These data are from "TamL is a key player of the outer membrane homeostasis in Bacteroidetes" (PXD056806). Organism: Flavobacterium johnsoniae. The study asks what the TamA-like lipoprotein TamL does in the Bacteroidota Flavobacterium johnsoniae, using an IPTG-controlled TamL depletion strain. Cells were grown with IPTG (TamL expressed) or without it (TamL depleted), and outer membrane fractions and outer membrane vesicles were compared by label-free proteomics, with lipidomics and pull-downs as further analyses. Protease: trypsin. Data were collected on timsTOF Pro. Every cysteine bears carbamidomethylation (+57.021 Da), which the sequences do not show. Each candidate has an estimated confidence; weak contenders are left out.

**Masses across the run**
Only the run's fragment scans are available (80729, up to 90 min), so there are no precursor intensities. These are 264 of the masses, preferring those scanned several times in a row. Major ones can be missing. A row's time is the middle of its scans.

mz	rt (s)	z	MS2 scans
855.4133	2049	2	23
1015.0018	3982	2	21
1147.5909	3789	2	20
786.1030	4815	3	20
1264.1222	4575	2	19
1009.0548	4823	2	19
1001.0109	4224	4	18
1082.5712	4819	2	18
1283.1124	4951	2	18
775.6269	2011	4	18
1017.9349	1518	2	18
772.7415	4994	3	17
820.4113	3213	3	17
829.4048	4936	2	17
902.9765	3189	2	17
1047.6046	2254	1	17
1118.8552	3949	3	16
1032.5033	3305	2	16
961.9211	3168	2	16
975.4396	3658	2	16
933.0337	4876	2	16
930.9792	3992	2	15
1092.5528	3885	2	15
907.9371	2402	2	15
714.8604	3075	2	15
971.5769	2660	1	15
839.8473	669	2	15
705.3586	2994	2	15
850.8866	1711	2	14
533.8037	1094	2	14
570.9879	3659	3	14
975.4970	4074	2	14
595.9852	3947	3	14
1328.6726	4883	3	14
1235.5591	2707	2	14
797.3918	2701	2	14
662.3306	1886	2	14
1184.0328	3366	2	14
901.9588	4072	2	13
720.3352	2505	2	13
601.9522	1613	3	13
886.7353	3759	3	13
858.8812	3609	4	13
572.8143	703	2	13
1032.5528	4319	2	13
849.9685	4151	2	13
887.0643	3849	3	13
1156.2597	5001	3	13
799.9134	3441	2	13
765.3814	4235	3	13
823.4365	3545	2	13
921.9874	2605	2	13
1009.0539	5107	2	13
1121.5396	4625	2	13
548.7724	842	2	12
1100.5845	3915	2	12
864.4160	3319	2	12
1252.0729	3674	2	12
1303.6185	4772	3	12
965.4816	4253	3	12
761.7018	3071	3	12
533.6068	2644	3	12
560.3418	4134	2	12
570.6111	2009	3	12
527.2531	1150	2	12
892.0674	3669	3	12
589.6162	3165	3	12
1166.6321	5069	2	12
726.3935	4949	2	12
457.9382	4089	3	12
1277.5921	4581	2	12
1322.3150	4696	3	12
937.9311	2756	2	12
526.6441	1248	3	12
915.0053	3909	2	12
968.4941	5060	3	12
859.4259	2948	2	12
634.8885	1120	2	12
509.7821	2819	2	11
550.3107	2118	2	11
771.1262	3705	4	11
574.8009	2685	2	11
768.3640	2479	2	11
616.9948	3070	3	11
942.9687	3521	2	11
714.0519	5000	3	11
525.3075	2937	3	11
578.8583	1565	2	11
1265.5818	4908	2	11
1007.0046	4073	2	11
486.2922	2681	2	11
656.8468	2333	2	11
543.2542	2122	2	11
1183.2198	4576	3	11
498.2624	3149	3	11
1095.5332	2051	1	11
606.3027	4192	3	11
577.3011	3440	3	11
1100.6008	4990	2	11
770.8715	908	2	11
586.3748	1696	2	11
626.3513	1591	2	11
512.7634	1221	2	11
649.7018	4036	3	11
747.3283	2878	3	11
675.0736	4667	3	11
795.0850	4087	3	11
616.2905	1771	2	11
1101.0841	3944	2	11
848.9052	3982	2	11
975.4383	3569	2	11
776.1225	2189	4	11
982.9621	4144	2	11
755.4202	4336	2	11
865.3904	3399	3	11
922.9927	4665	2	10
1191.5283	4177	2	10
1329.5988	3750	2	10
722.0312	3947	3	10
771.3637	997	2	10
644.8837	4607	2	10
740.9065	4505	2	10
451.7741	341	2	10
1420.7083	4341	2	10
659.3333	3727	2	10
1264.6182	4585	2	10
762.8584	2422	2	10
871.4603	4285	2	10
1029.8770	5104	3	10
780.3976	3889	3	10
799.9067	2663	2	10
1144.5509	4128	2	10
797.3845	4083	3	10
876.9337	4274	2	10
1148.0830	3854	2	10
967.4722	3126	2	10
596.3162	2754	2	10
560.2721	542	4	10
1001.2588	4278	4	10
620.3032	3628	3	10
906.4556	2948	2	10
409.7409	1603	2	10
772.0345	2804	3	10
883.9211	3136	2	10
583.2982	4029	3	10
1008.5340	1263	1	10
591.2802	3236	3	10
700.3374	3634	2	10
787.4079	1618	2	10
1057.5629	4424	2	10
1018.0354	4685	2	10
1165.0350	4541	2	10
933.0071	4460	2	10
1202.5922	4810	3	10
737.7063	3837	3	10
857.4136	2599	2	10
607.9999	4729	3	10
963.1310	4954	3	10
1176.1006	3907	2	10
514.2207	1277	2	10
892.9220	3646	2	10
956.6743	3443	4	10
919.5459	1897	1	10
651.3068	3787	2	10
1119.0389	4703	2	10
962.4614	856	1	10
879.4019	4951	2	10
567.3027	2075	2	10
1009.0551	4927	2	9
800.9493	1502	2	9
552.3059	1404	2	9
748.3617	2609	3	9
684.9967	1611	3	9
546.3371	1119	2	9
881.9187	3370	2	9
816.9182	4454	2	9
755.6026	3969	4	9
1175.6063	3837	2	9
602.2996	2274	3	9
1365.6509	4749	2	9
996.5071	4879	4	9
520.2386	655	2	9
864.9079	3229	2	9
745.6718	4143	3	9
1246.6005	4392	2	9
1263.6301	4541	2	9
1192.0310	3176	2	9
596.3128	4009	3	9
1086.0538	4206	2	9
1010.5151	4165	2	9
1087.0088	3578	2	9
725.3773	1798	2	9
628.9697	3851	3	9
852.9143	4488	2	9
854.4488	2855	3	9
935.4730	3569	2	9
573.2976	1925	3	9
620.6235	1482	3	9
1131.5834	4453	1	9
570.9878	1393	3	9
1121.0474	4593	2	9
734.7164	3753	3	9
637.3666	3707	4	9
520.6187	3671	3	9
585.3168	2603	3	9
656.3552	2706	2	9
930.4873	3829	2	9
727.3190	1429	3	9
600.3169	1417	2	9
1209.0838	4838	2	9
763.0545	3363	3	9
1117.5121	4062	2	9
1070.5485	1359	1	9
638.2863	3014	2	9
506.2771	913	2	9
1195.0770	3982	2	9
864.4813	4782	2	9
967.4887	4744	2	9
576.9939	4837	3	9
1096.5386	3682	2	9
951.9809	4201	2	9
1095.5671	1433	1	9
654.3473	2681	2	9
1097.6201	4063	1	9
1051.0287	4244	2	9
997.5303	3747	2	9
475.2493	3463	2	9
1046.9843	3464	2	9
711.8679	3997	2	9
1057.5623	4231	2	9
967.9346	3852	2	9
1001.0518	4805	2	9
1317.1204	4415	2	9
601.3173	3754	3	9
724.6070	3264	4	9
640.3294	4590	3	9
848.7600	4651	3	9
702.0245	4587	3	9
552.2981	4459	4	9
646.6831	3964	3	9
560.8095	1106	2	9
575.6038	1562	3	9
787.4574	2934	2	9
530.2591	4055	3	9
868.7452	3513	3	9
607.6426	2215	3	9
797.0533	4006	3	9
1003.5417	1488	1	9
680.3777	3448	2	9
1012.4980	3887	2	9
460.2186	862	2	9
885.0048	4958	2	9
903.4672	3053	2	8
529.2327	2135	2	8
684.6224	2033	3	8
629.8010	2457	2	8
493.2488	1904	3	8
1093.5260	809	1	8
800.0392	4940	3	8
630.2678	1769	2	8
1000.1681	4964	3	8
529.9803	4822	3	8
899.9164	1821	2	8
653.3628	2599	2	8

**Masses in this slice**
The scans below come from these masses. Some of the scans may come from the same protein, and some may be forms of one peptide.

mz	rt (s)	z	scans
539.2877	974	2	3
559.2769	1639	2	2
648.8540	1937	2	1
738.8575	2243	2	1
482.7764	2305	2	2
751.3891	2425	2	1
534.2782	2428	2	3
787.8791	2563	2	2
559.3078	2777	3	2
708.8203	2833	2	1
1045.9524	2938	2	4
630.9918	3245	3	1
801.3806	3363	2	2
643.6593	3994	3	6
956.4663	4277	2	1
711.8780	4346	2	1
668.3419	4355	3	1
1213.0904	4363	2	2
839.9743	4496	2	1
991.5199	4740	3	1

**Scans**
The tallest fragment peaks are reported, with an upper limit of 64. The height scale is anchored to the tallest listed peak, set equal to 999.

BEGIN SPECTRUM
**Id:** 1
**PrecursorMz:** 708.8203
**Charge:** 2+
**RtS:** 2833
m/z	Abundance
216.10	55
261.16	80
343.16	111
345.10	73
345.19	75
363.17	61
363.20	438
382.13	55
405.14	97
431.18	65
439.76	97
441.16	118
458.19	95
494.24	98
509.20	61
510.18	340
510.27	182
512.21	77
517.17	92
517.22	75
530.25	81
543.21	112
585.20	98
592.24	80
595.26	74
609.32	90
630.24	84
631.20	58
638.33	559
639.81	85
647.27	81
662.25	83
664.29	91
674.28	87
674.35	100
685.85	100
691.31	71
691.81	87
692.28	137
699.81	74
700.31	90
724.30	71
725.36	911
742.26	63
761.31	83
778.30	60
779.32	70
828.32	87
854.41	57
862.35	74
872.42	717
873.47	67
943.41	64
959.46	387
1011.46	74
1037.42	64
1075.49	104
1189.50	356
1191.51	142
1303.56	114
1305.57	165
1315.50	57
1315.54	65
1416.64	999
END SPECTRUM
Proposed sequence: LNDDSFSQFSTR (0.99)
From: Hypothetical lipoprotein (Fjoh_1485, A5FJV5)
Peak identities: 1416.64 precursor+, 725.36 y6+, 872.42 y7+, 638.33 y5+, 363.20 y3+, 959.46 y8+, 1189.50 y10+, 510.27 y4+, 692.28 b6+, 441.16 b4-NH3+, 1303.56 y11+, 343.16 b3+, 458.19 b4+, 700.31 precursor-NH3++, 674.28 b6-H2O+, 761.31 b7-H2O+, 345.19 y3-H2O+, 595.26 y10++, 699.81 precursor-H2O++, 779.32 b7+, 1037.42 b9-NH3+, 363.17 int. FSQ, 854.41 y7-H2O+, 216.10 int. SQ

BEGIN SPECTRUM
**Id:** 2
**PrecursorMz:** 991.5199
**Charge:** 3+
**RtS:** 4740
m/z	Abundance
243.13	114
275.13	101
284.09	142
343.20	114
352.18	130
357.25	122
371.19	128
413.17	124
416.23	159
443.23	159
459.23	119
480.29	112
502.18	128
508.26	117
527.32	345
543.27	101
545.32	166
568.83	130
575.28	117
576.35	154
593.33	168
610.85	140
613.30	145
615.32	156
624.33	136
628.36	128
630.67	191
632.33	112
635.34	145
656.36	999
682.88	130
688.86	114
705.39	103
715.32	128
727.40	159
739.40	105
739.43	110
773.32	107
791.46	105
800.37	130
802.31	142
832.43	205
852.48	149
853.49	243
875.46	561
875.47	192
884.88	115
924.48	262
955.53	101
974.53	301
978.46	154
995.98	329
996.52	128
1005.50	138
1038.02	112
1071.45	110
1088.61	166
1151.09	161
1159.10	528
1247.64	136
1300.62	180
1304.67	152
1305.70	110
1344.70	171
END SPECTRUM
Proposed sequence: TALEQLPVLTSTGANTAGCLVNGEAFLPK (0.90)
From: Uncharacterized protein (SAMN05444388_11653, A0A1M5V920)
Peak identities: 656.36 b6+, 875.46 y8+, 1159.10 y23++, 995.98 y20-NH3++, 974.53 y9+, 615.32 y11-H2O++, 1304.67 y12+, 852.48 b8+, 624.33 y11++, 1247.64 y11+, 371.19 int. LEQ, 628.36 a6+, 357.25 y3+, 543.27 b5+

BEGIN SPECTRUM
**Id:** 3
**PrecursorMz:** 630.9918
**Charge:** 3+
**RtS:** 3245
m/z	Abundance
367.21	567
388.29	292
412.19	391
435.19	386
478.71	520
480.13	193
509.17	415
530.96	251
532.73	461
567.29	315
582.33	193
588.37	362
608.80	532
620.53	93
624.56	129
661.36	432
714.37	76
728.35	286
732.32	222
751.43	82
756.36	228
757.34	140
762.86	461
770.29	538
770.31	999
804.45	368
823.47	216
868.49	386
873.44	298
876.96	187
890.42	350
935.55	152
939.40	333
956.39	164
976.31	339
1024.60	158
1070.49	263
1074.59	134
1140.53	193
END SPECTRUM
Proposed sequence: GYRDYDVSLAYEAIKK (0.90)
From: Alpha-1,2-mannosidase, putative (SAMN05444388_12124, A0A1M5VYT1)
Peak identities: 770.31 b6+, 367.21 y6-H2O++, 478.71 b8++, 435.19 b7++, 804.45 y7-H2O+, 588.37 y5+, 939.40 b8-NH3+, 388.29 y3+, 1140.53 b10+, 935.55 y8+, 751.43 y6+

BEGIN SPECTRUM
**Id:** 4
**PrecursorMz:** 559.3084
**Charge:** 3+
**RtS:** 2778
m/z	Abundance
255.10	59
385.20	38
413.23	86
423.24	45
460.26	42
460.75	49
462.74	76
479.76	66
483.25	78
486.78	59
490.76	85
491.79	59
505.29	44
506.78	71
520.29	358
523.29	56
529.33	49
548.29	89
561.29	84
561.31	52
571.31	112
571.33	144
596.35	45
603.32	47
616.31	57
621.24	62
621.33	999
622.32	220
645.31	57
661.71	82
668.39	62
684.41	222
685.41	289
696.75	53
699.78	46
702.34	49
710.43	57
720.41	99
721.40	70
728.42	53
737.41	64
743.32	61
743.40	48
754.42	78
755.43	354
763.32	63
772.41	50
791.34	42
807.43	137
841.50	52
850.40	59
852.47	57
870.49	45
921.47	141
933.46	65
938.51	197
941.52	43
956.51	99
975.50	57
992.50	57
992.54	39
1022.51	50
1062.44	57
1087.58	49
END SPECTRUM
Proposed sequence: KVNGTAIANSVTFTPR (0.90)
From: Hypothetical lipoprotein (Fjoh_2310, A5FHI9)
Peak identities: 621.33 y5+, 520.29 y4+, 755.43 b8+, 684.41 b7+, 938.51 b10-H2O+, 571.33 b6+, 921.47 y8+, 807.43 y7+, 720.41 y6+, 956.51 b10+, 483.25 b5-NH3+, 852.47 b9-NH3+, 975.50 y9-NH3+, 992.50 y9+, 1087.58 y10-H2O+, 603.32 y5-H2O+

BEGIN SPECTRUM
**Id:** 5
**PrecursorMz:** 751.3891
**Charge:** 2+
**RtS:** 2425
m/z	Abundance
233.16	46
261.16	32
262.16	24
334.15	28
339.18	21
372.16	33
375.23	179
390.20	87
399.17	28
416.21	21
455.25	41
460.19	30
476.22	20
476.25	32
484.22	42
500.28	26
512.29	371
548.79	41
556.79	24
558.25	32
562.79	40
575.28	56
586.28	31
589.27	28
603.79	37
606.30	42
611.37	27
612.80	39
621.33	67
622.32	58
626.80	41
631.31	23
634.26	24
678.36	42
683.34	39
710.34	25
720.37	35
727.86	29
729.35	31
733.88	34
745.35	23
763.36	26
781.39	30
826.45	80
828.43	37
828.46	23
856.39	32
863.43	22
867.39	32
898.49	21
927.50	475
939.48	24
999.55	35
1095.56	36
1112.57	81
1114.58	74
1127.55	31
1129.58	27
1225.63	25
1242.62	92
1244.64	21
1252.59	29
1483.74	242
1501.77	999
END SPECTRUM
Proposed sequence: FLENATSQVHSLR (0.99)
From: Hypothetical lipoprotein (Fjoh_1485, A5FJV5)
Peak identities: 1501.77 precursor+, 927.50 y8+, 512.29 y4+, 375.23 y3+, 390.20 b3+, 1112.57 y10+, 826.45 y7+, 575.28 b5+, 233.16 a2+, 455.25 y8-H2O++, 612.80 y11-NH3++, 1095.56 y10-NH3+, 558.25 b5-NH3+, 261.16 b2+, 1127.55 b10+, 611.37 y5+, 763.36 b7+, 556.79 y10++, 745.35 b7-H2O+

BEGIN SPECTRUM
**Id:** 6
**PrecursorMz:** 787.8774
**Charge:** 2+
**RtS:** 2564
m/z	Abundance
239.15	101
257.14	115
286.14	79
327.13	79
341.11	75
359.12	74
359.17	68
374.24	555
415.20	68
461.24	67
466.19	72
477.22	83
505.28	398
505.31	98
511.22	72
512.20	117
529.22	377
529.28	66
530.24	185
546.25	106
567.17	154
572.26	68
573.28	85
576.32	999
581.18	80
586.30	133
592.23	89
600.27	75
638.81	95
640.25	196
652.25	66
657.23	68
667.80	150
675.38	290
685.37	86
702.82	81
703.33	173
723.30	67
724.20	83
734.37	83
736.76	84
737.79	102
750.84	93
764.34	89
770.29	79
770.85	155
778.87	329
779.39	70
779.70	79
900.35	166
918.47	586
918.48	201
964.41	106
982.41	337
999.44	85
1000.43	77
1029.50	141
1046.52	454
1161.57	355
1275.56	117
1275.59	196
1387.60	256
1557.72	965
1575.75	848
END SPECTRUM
Proposed sequence: GLENDQENVAMNIK (0.99)
From: Hypothetical lipoprotein (Fjoh_1485, A5FJV5)
Peak identities: 576.32 y5+, 918.47 y8+, 374.24 y3+, 1046.52 y9+, 505.28 y4+, 529.22 b5+, 1161.57 y10+, 982.41 b9-NH3+, 778.87 precursor-H2O++, 675.38 y6+, 1387.60 y12-NH3+, 640.25 b6-NH3+, 1275.59 y11+, 900.35 b8+, 1029.50 y9-NH3+, 512.20 b5-NH3+, 750.84 y13-NH3++, 999.44 b9+, 702.82 y12++, 341.11 int. END-H2O, 359.12 int. END, 511.22 b5-H2O+, 359.17 int. MNI

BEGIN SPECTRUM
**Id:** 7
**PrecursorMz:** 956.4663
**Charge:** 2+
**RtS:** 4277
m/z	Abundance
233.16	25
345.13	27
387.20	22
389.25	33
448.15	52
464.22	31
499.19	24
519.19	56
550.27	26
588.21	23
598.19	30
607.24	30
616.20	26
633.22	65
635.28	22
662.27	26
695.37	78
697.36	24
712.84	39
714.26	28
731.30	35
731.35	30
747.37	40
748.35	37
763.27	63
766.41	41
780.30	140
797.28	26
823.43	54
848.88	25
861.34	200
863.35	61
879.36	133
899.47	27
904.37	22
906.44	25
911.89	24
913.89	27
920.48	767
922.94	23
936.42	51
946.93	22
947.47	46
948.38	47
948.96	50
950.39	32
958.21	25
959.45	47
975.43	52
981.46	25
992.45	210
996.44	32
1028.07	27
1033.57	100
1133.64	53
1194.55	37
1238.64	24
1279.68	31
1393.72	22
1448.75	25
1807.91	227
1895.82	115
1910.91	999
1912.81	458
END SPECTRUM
Proposed sequence: NMSDANFVLPGAGSYQIK (0.99)
From: SusE outer membrane protein (SAMN05444388_101740, A0A1M5H7W5)
Peak identities: 920.48 y9+, 992.45 b9+, 861.34 b8-H2O+, 780.30 b7+, 879.36 b8+, 1033.57 y10+, 695.37 y6+, 633.22 b6+, 763.27 b7-NH3+, 519.19 b5+, 823.43 y8+, 448.15 b4+, 975.43 b9-NH3+, 947.47 precursor-H2O++, 766.41 y7+, 1279.68 y12+, 616.20 b6-NH3+, 697.36 y13++, 1393.72 y13+

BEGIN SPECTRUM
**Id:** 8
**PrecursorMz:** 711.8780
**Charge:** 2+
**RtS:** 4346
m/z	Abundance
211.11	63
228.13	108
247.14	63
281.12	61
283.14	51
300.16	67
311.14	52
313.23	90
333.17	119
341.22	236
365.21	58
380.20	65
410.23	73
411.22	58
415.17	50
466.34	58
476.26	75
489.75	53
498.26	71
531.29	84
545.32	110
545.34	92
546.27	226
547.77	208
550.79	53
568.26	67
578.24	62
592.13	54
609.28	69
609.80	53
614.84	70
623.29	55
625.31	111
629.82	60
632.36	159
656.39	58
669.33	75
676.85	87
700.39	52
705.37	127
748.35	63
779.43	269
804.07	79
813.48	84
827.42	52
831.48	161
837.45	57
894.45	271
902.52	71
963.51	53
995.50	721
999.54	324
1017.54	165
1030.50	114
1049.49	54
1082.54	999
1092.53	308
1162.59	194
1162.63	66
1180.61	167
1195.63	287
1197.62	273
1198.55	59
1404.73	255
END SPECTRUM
Proposed sequence: LNLSTDFSLVDAK (0.99)
From: Hypothetical lipoprotein (Fjoh_2310, A5FHI9)
Peak identities: 1082.54 y10+, 995.50 y9+, 1195.63 y11+, 894.45 y8+, 779.43 y7+, 341.22 b3+, 632.36 y6+, 545.32 y5+, 228.13 b2+, 313.23 a3+, 410.23 b4-H2O+, 498.26 y9++, 211.11 b2-NH3+, 411.22 b4-NH3+, 489.75 y9-NH3++

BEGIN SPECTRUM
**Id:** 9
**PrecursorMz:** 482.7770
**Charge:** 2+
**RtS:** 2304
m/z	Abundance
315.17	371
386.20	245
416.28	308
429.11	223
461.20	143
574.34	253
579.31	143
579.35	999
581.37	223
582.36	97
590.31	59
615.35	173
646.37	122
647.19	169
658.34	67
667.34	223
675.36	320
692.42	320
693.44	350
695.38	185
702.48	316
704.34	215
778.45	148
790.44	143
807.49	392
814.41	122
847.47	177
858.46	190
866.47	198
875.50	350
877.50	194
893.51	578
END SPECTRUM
Proposed sequence: ASNIYVGLK (0.98)
From: Hypothetical lipoprotein (Fjoh_2310, A5FHI9)
Peak identities: 579.35 y5+, 893.51 y8+, 315.17 int. SNI, 875.50 y8-H2O+, 692.42 y6+, 416.28 y4+, 386.20 b4+

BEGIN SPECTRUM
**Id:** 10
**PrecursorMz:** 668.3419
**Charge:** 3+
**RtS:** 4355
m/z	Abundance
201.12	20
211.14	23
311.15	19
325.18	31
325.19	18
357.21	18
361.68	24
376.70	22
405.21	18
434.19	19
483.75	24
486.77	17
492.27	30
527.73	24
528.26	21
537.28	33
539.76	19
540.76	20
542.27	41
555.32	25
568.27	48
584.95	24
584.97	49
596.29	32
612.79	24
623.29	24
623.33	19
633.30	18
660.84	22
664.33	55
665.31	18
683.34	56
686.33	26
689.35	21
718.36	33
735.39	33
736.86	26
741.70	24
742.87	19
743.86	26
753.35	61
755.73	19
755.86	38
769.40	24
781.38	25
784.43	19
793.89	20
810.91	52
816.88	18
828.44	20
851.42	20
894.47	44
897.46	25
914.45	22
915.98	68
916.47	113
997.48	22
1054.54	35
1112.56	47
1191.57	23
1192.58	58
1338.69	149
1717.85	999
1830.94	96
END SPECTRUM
Proposed sequence: TAIPINAMHGDLQVFGYR (0.90)
From: Phosphoribosyl 1,2-cyclic phosphate phosphodiesterase (SAMN05444388_105188, A0A1M5P040)
Peak identities: 1717.85 y15+, 916.47 y16++ isotope, 1830.94 y16+, 915.98 y16++, 664.33 int. PINAMH, 810.91 y14++, 542.27 y4+, 1054.54 y9+, 596.29 y10++, 769.40 y6+, 211.14 int. IP, 376.70 y6-NH3++, 325.19 int. PIN

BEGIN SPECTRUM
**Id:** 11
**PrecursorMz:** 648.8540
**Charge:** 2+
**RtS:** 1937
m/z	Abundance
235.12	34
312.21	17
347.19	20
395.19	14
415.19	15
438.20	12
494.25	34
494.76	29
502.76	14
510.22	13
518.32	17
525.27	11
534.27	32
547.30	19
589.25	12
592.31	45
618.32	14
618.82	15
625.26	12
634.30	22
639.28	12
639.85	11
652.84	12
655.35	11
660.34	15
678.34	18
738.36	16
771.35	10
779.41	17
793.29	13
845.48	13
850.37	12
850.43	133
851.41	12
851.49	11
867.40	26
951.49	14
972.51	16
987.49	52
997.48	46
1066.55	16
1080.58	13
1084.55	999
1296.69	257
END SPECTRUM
Proposed sequence: IVPHATMSIEAK (0.99)
From: Transcriptional regulator, TraR/DksA family (SAMN05444388_109111, A0A1M5S3S5)
Peak identities: 1084.55 y10+, 1296.69 precursor+, 850.43 y8+, 987.49 y9+, 592.31 y11++, 494.25 y9++, 534.27 y10-NH3++, 347.19 y3+, 547.30 y5+, 678.34 y6+, 779.41 y7+, 1066.55 y10-H2O+, 660.34 y6-H2O+, 639.85 precursor-H2O++

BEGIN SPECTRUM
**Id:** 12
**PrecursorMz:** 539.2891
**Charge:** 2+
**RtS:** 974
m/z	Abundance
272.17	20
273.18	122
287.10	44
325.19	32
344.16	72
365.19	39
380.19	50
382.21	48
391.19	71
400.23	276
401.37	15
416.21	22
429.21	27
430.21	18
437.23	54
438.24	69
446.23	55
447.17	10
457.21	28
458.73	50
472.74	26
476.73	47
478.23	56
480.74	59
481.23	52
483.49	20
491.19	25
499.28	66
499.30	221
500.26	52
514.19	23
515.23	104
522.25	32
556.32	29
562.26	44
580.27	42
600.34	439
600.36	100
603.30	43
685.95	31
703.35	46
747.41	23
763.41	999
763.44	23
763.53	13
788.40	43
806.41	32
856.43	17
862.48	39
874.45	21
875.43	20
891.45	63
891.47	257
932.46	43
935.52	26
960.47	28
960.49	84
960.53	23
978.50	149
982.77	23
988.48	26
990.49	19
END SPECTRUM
Proposed sequence: VSQYTVQPR (0.99)
From: Hypothetical lipoprotein (Fjoh_1485, A5FJV5)
Peak identities: 763.41 y6+, 600.34 y5+, 400.23 y3+, 891.47 y7+, 499.30 y4+, 978.50 y8+, 960.49 y8-H2O+, 480.74 y8-H2O++, 478.23 b4+, 446.23 y7++, 437.23 y7-H2O++, 481.23 y8-NH3++, 382.21 y6++, 788.40 b7-H2O+, 806.41 b7+, 874.45 y7-NH3+, 272.17 y2+

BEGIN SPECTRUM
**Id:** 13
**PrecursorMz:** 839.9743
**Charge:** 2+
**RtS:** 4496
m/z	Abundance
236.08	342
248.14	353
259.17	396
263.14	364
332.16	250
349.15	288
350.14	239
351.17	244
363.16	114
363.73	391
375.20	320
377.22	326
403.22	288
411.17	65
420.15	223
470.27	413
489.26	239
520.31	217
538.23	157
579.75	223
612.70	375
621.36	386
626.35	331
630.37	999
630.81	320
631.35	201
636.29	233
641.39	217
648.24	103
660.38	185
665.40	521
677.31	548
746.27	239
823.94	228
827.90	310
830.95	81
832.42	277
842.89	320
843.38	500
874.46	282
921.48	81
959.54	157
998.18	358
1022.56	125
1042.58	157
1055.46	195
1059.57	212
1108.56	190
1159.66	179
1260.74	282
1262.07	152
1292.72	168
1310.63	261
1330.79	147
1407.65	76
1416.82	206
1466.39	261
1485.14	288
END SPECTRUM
Proposed sequence: VYSAPITINVTPYLK (0.90)
From: SusE outer membrane protein (SAMN05444388_101740, A0A1M5H7W5)
Peak identities: 665.40 y12++, 621.36 y5+, 263.14 b2+, 332.16 b3-H2O+, 520.31 y4+, 1416.82 y13+, 631.35 b6+, 959.54 b9+

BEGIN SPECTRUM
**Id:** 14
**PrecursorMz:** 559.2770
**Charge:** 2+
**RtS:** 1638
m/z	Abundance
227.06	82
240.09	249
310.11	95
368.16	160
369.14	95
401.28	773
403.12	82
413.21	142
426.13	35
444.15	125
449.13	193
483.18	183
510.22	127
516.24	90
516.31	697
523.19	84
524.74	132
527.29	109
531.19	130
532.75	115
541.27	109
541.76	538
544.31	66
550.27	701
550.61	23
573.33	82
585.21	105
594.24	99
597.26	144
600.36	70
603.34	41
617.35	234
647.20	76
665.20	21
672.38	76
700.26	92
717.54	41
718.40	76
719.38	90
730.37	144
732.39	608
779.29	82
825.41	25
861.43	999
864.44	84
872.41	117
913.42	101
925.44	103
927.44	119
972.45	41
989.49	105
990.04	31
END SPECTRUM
Proposed sequence: QQEDTDLLR (0.99)
From: Hypothetical lipoprotein (Fjoh_1485, A5FJV5)
Peak identities: 861.43 y7+, 401.28 y3+, 550.27 precursor-H2O++, 516.31 y4+, 732.39 y6+, 617.35 y5+, 483.18 b4-H2O+, 368.16 b3-H2O+, 585.21 b5-NH3+, 989.49 y8+, 925.44 b8-H2O+, 369.14 b3-NH3+, 972.45 y8-NH3+

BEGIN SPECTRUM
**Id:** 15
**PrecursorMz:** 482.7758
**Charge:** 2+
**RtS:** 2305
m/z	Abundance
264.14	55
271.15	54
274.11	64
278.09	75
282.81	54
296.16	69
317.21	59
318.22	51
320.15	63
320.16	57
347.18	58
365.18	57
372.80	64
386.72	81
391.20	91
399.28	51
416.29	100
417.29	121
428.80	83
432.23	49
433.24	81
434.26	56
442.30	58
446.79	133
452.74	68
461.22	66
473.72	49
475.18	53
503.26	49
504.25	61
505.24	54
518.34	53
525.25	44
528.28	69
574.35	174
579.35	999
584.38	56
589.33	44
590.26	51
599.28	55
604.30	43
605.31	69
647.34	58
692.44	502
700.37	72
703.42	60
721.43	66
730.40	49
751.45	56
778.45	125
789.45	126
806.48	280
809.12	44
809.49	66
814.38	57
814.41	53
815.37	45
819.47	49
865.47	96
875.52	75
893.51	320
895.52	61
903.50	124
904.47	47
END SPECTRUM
The same precursor as scan 9 and at about the same time. Shared peaks include that scan's y4+, y5+, y6+ and y8+.
Proposed sequence: ASNIYVGLK (0.99)
From: Hypothetical lipoprotein (Fjoh_2310, A5FHI9)
Peak identities: 579.35 y5+, 692.44 y6+, 893.51 y8+, 806.48 y7+, 789.45 y7-NH3+, 416.29 y4+, 391.20 int. NIY, 317.21 y3+

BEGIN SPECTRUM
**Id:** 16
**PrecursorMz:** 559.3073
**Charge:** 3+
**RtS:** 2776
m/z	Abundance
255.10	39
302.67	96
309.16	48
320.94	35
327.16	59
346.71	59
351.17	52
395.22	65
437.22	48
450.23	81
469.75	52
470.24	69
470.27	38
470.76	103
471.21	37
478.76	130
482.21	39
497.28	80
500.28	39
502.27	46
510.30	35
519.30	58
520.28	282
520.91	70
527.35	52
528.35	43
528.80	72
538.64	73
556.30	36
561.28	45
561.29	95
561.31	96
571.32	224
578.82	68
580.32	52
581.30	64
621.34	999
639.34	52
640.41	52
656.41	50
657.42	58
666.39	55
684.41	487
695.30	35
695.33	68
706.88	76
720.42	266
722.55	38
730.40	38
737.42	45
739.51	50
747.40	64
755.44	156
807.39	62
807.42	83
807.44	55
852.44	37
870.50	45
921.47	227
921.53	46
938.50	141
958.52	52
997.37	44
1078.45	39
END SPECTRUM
Same precursor as scan 4 and at about the same time. Recurring here: scan 4's b6+, b7+, b8+, y4+, y5+, y7+ and y8+.
Proposed sequence: KVNGTAIANSVTFTPR (0.99)
From: Hypothetical lipoprotein (Fjoh_2310, A5FHI9)
Peak identities: 621.34 y5+, 684.41 b7+, 520.28 y4+, 921.47 y8+, 571.32 b6+, 755.44 b8+, 938.50 b10-H2O+, 478.76 b10++, 470.24 b10-NH3++, 578.82 b12++, 395.22 y7-H2O++, 519.30 b11-H2O++, 666.39 b7-H2O+, 807.44 y7+, 469.75 b10-H2O++, 639.34 y12++, 656.41 a7+, 502.27 y4-H2O+, 500.28 b5+

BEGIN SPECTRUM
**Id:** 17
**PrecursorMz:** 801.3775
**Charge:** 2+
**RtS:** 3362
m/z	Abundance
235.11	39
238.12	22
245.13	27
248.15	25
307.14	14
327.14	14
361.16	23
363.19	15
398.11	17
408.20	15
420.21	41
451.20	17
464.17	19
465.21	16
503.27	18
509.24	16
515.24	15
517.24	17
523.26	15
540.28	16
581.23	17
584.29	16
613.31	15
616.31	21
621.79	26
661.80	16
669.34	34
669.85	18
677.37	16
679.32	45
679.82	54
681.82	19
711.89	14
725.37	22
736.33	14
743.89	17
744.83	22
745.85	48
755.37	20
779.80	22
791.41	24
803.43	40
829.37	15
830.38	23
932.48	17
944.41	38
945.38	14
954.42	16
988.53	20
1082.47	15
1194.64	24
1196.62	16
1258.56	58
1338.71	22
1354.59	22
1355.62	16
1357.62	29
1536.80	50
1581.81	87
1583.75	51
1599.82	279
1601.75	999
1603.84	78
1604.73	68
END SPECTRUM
Proposed sequence: LMVEGKDFFDGDTK (0.90)
From: Hypothetical lipoprotein (Fjoh_1485, A5FJV5)
Peak identities: 1601.75 precursor+, 1258.56 y11+, 679.82 y12++ isotope, 679.32 y12++, 420.21 y4+, 944.41 y8+, 1357.62 y12+, 245.13 b2+, 1354.59 b12+, 744.83 y13++, 755.37 b7-H2O+, 829.37 y7+, 363.19 y3+, 736.33 y13-NH3++

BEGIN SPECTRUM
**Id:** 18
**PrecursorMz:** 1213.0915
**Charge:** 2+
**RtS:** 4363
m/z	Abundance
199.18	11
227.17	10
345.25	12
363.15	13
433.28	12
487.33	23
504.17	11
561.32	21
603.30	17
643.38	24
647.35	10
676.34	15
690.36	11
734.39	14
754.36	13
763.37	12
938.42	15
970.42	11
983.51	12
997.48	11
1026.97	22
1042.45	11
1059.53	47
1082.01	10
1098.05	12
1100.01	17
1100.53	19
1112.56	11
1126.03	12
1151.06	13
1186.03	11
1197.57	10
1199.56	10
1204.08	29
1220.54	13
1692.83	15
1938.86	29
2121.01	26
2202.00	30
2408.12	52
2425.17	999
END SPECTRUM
Proposed sequence: IIFLCSPNNPTGNSFSDESVVK (0.90)
From: Histidinol-phosphate aminotransferase (hisC, A5FFY0)
Peak identities: 2425.17 precursor+, 1059.53 b9+, 1204.08 precursor-H2O++, 1938.86 y18+, 487.33 b4+, 561.32 y5+, 1100.01 y20++, 676.34 y6+, 734.39 b6+, 763.37 y7+, 345.25 y3+, 997.48 y9+, 647.35 b5+

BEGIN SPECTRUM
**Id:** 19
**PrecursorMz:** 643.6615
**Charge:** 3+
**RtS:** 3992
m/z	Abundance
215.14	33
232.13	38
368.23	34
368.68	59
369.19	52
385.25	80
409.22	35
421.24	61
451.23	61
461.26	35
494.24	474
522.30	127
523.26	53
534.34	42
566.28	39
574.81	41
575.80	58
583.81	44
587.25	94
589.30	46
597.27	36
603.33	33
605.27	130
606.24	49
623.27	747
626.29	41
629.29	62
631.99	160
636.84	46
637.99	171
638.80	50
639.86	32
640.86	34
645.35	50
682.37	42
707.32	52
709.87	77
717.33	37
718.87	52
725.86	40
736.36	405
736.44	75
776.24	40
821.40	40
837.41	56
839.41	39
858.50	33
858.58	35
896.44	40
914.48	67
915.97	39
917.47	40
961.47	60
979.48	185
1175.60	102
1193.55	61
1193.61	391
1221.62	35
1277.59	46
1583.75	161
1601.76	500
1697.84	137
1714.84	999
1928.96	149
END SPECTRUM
Proposed sequence: TLLGIHTPDSGTIEFDGR (0.99)
From: Phospholipid/cholesterol/gamma-HCH transport system ATP-binding protein (SAMN05444388_103436, A0A1M5LER4)
Peak identities: 1714.84 y16+, 623.27 y5+, 1601.76 y15+, 494.24 y4+, 736.36 y6+, 1193.61 b12+, 637.99 precursor-NH3+++, 1583.75 y15-H2O+, 1928.96 precursor+, 1697.84 b16+, 605.27 y5-H2O+, 1175.60 b12-H2O+, 385.25 b4+, 736.44 b7+, 914.48 y17++, 1193.55 y11+, 368.68 y6++, 837.41 y7+, 707.32 y13-H2O++, 638.80 y12-H2O++, 597.27 y11++, 409.22 int. GIHT, 215.14 b2+

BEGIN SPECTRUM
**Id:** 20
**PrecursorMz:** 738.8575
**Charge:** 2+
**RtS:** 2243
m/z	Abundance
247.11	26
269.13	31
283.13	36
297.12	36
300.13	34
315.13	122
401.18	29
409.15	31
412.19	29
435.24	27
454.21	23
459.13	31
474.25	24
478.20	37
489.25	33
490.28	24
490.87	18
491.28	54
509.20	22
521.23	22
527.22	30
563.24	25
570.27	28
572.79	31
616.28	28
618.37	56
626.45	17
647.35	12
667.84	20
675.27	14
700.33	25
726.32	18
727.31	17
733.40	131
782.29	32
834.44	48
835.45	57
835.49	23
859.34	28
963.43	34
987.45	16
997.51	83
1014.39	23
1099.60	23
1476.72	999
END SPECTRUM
Proposed sequence: SGSTFYTDKPFAR (0.99)
From: Hypothetical lipoprotein (Fjoh_1485, A5FJV5)
Peak identities: 1476.72 precursor+, 733.40 y6+, 315.13 b4-H2O+, 997.51 y8+, 618.37 y5+, 834.44 y7+, 572.79 y9++, 527.22 int. FYTD, 412.19 int. TFY, 616.28 b11++, 859.34 b8+, 490.28 y4+, 726.32 b7-H2O+, 987.45 b9+

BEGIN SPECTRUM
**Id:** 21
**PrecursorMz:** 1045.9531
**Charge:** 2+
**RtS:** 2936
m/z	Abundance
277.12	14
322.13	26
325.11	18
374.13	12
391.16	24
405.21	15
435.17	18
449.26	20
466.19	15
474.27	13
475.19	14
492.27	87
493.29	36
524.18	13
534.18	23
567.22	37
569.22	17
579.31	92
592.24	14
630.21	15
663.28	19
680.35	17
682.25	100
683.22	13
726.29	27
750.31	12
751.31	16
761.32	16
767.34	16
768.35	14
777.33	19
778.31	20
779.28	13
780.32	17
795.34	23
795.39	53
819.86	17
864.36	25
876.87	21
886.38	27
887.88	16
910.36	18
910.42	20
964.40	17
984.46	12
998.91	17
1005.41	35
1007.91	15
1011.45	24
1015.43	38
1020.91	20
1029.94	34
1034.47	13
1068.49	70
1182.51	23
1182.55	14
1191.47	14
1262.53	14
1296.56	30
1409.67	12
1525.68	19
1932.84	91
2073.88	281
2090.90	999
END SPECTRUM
Proposed sequence: SAYMNDLNNGTDDTSPTFK (0.99)
From: Transcriptional regulator, TraR/DksA family (SAMN05444388_109111, A0A1M5S3S5)
Peak identities: 2090.90 precursor+, 682.25 b6+, 579.31 y5+, 1932.84 y17+, 492.27 y4+, 1068.49 y10+, 795.39 y7+, 567.22 b5+, 1005.41 b9-H2O+, 1296.56 y12+, 322.13 b3+, 1011.45 y9+, 1182.51 y11+, 795.34 b7+, 876.87 y16-NH3++, 910.42 y8+, 778.31 b7-NH3+, 777.33 b7-H2O+, 435.17 b4-H2O+, 680.35 y6+, 819.86 y15++, 767.34 a7+, 524.18 int. YMND, 474.27 y4-H2O+, 1409.67 y13+

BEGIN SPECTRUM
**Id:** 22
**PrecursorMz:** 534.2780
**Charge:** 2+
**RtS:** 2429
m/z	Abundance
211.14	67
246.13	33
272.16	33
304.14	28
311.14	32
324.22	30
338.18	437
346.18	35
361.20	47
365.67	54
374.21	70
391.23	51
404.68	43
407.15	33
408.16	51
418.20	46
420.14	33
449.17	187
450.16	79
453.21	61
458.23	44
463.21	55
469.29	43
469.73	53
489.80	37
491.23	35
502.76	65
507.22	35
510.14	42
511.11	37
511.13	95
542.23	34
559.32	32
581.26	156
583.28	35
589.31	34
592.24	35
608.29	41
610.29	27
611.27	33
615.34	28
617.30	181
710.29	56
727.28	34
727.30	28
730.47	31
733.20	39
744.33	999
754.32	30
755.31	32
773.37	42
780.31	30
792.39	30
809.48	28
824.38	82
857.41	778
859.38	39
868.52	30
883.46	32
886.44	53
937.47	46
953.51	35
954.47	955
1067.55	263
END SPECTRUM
Proposed sequence: LPIYQDYR (0.99)
From: Hypothetical lipoprotein (Fjoh_2310, A5FHI9)
Peak identities: 744.33 y5+, 954.47 y7+, 857.41 y6+, 338.18 y2+, 1067.55 precursor+, 581.26 y4+, 211.14 b2+, 453.21 y3+, 469.29 b4-H2O+, 324.22 b3+, 615.34 b5+, 727.30 y5-NH3+

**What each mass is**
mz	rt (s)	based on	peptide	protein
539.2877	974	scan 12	VSQYTVQPR	Hypothetical lipoprotein (A5FJV5)
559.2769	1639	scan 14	QQEDTDLLR	Hypothetical lipoprotein (A5FJV5)
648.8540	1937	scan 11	IVPHATMSIEAK	Transcriptional regulator, TraR/DksA family (A0A1M5S3S5)
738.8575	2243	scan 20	SGSTFYTDKPFAR	Hypothetical lipoprotein (A5FJV5)
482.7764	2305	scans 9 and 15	ASNIYVGLK	Hypothetical lipoprotein (A5FHI9)
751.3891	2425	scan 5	FLENATSQVHSLR	Hypothetical lipoprotein (A5FJV5)
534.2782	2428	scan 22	LPIYQDYR	Hypothetical lipoprotein (A5FHI9)
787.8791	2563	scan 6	GLENDQENVAMNIK	Hypothetical lipoprotein (A5FJV5)
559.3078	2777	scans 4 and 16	KVNGTAIANSVTFTPR	Hypothetical lipoprotein (A5FHI9)
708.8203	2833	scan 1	LNDDSFSQFSTR	Hypothetical lipoprotein (A5FJV5)
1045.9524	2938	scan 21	SAYMNDLNNGTDDTSPTFK	Transcriptional regulator, TraR/DksA family (A0A1M5S3S5)
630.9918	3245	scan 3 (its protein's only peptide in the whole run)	GYRDYDVSLAYEAIKK	Alpha-1,2-mannosidase, putative (A0A1M5VYT1) (rests on one peptide)
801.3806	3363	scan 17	LMVEGKDFFDGDTK	Hypothetical lipoprotein (A5FJV5)
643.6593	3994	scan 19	TLLGIHTPDSGTIEFDGR	Phospholipid/cholesterol/gamma-HCH transport system ATP-binding protein (A0A1M5LER4)
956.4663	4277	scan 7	NMSDANFVLPGAGSYQIK	SusE outer membrane protein (A0A1M5H7W5)
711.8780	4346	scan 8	LNLSTDFSLVDAK	Hypothetical lipoprotein (A5FHI9)
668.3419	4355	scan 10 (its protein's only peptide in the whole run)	TAIPINAMHGDLQVFGYR	Phosphoribosyl 1,2-cyclic phosphate phosphodiesterase (A0A1M5P040) (rests on one peptide)
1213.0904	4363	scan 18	IIFLCSPNNPTGNSFSDESVVK	hisC
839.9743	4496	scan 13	VYSAPITINVTPYLK	SusE outer membrane protein (A0A1M5H7W5)
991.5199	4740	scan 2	TALEQLPVLTSTGANTAGCLVNGEAFLPK	Uncharacterized protein (A0A1M5V920)

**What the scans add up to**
- Scans 1, 5, 6, 12, 14, 17 and 20: 7 peptides of Hypothetical lipoprotein (Fjoh_1485, A5FJV5). These scans cover residues 169-182, 210-223, 408-416, 658-670, 791-803 and 865-885 of its 895 residues.
- Scans 4, 8, 9, 15, 16 and 22: 4 peptides of Hypothetical lipoprotein (Fjoh_2310, A5FHI9). These scans cover residues 350-378 and 427-443 of its 443 residues.
- Scans 7 and 13: 2 peptides of SusE outer membrane protein (SAMN05444388_101740, A0A1M5H7W5). These scans cover residues 142-156 and 226-243 of its 360 residues.
- Scans 11 and 21: 2 peptides of Transcriptional regulator, TraR/DksA family (SAMN05444388_109111, A0A1M5S3S5). These scans cover residues 36-54 and 111-122 of its 126 residues.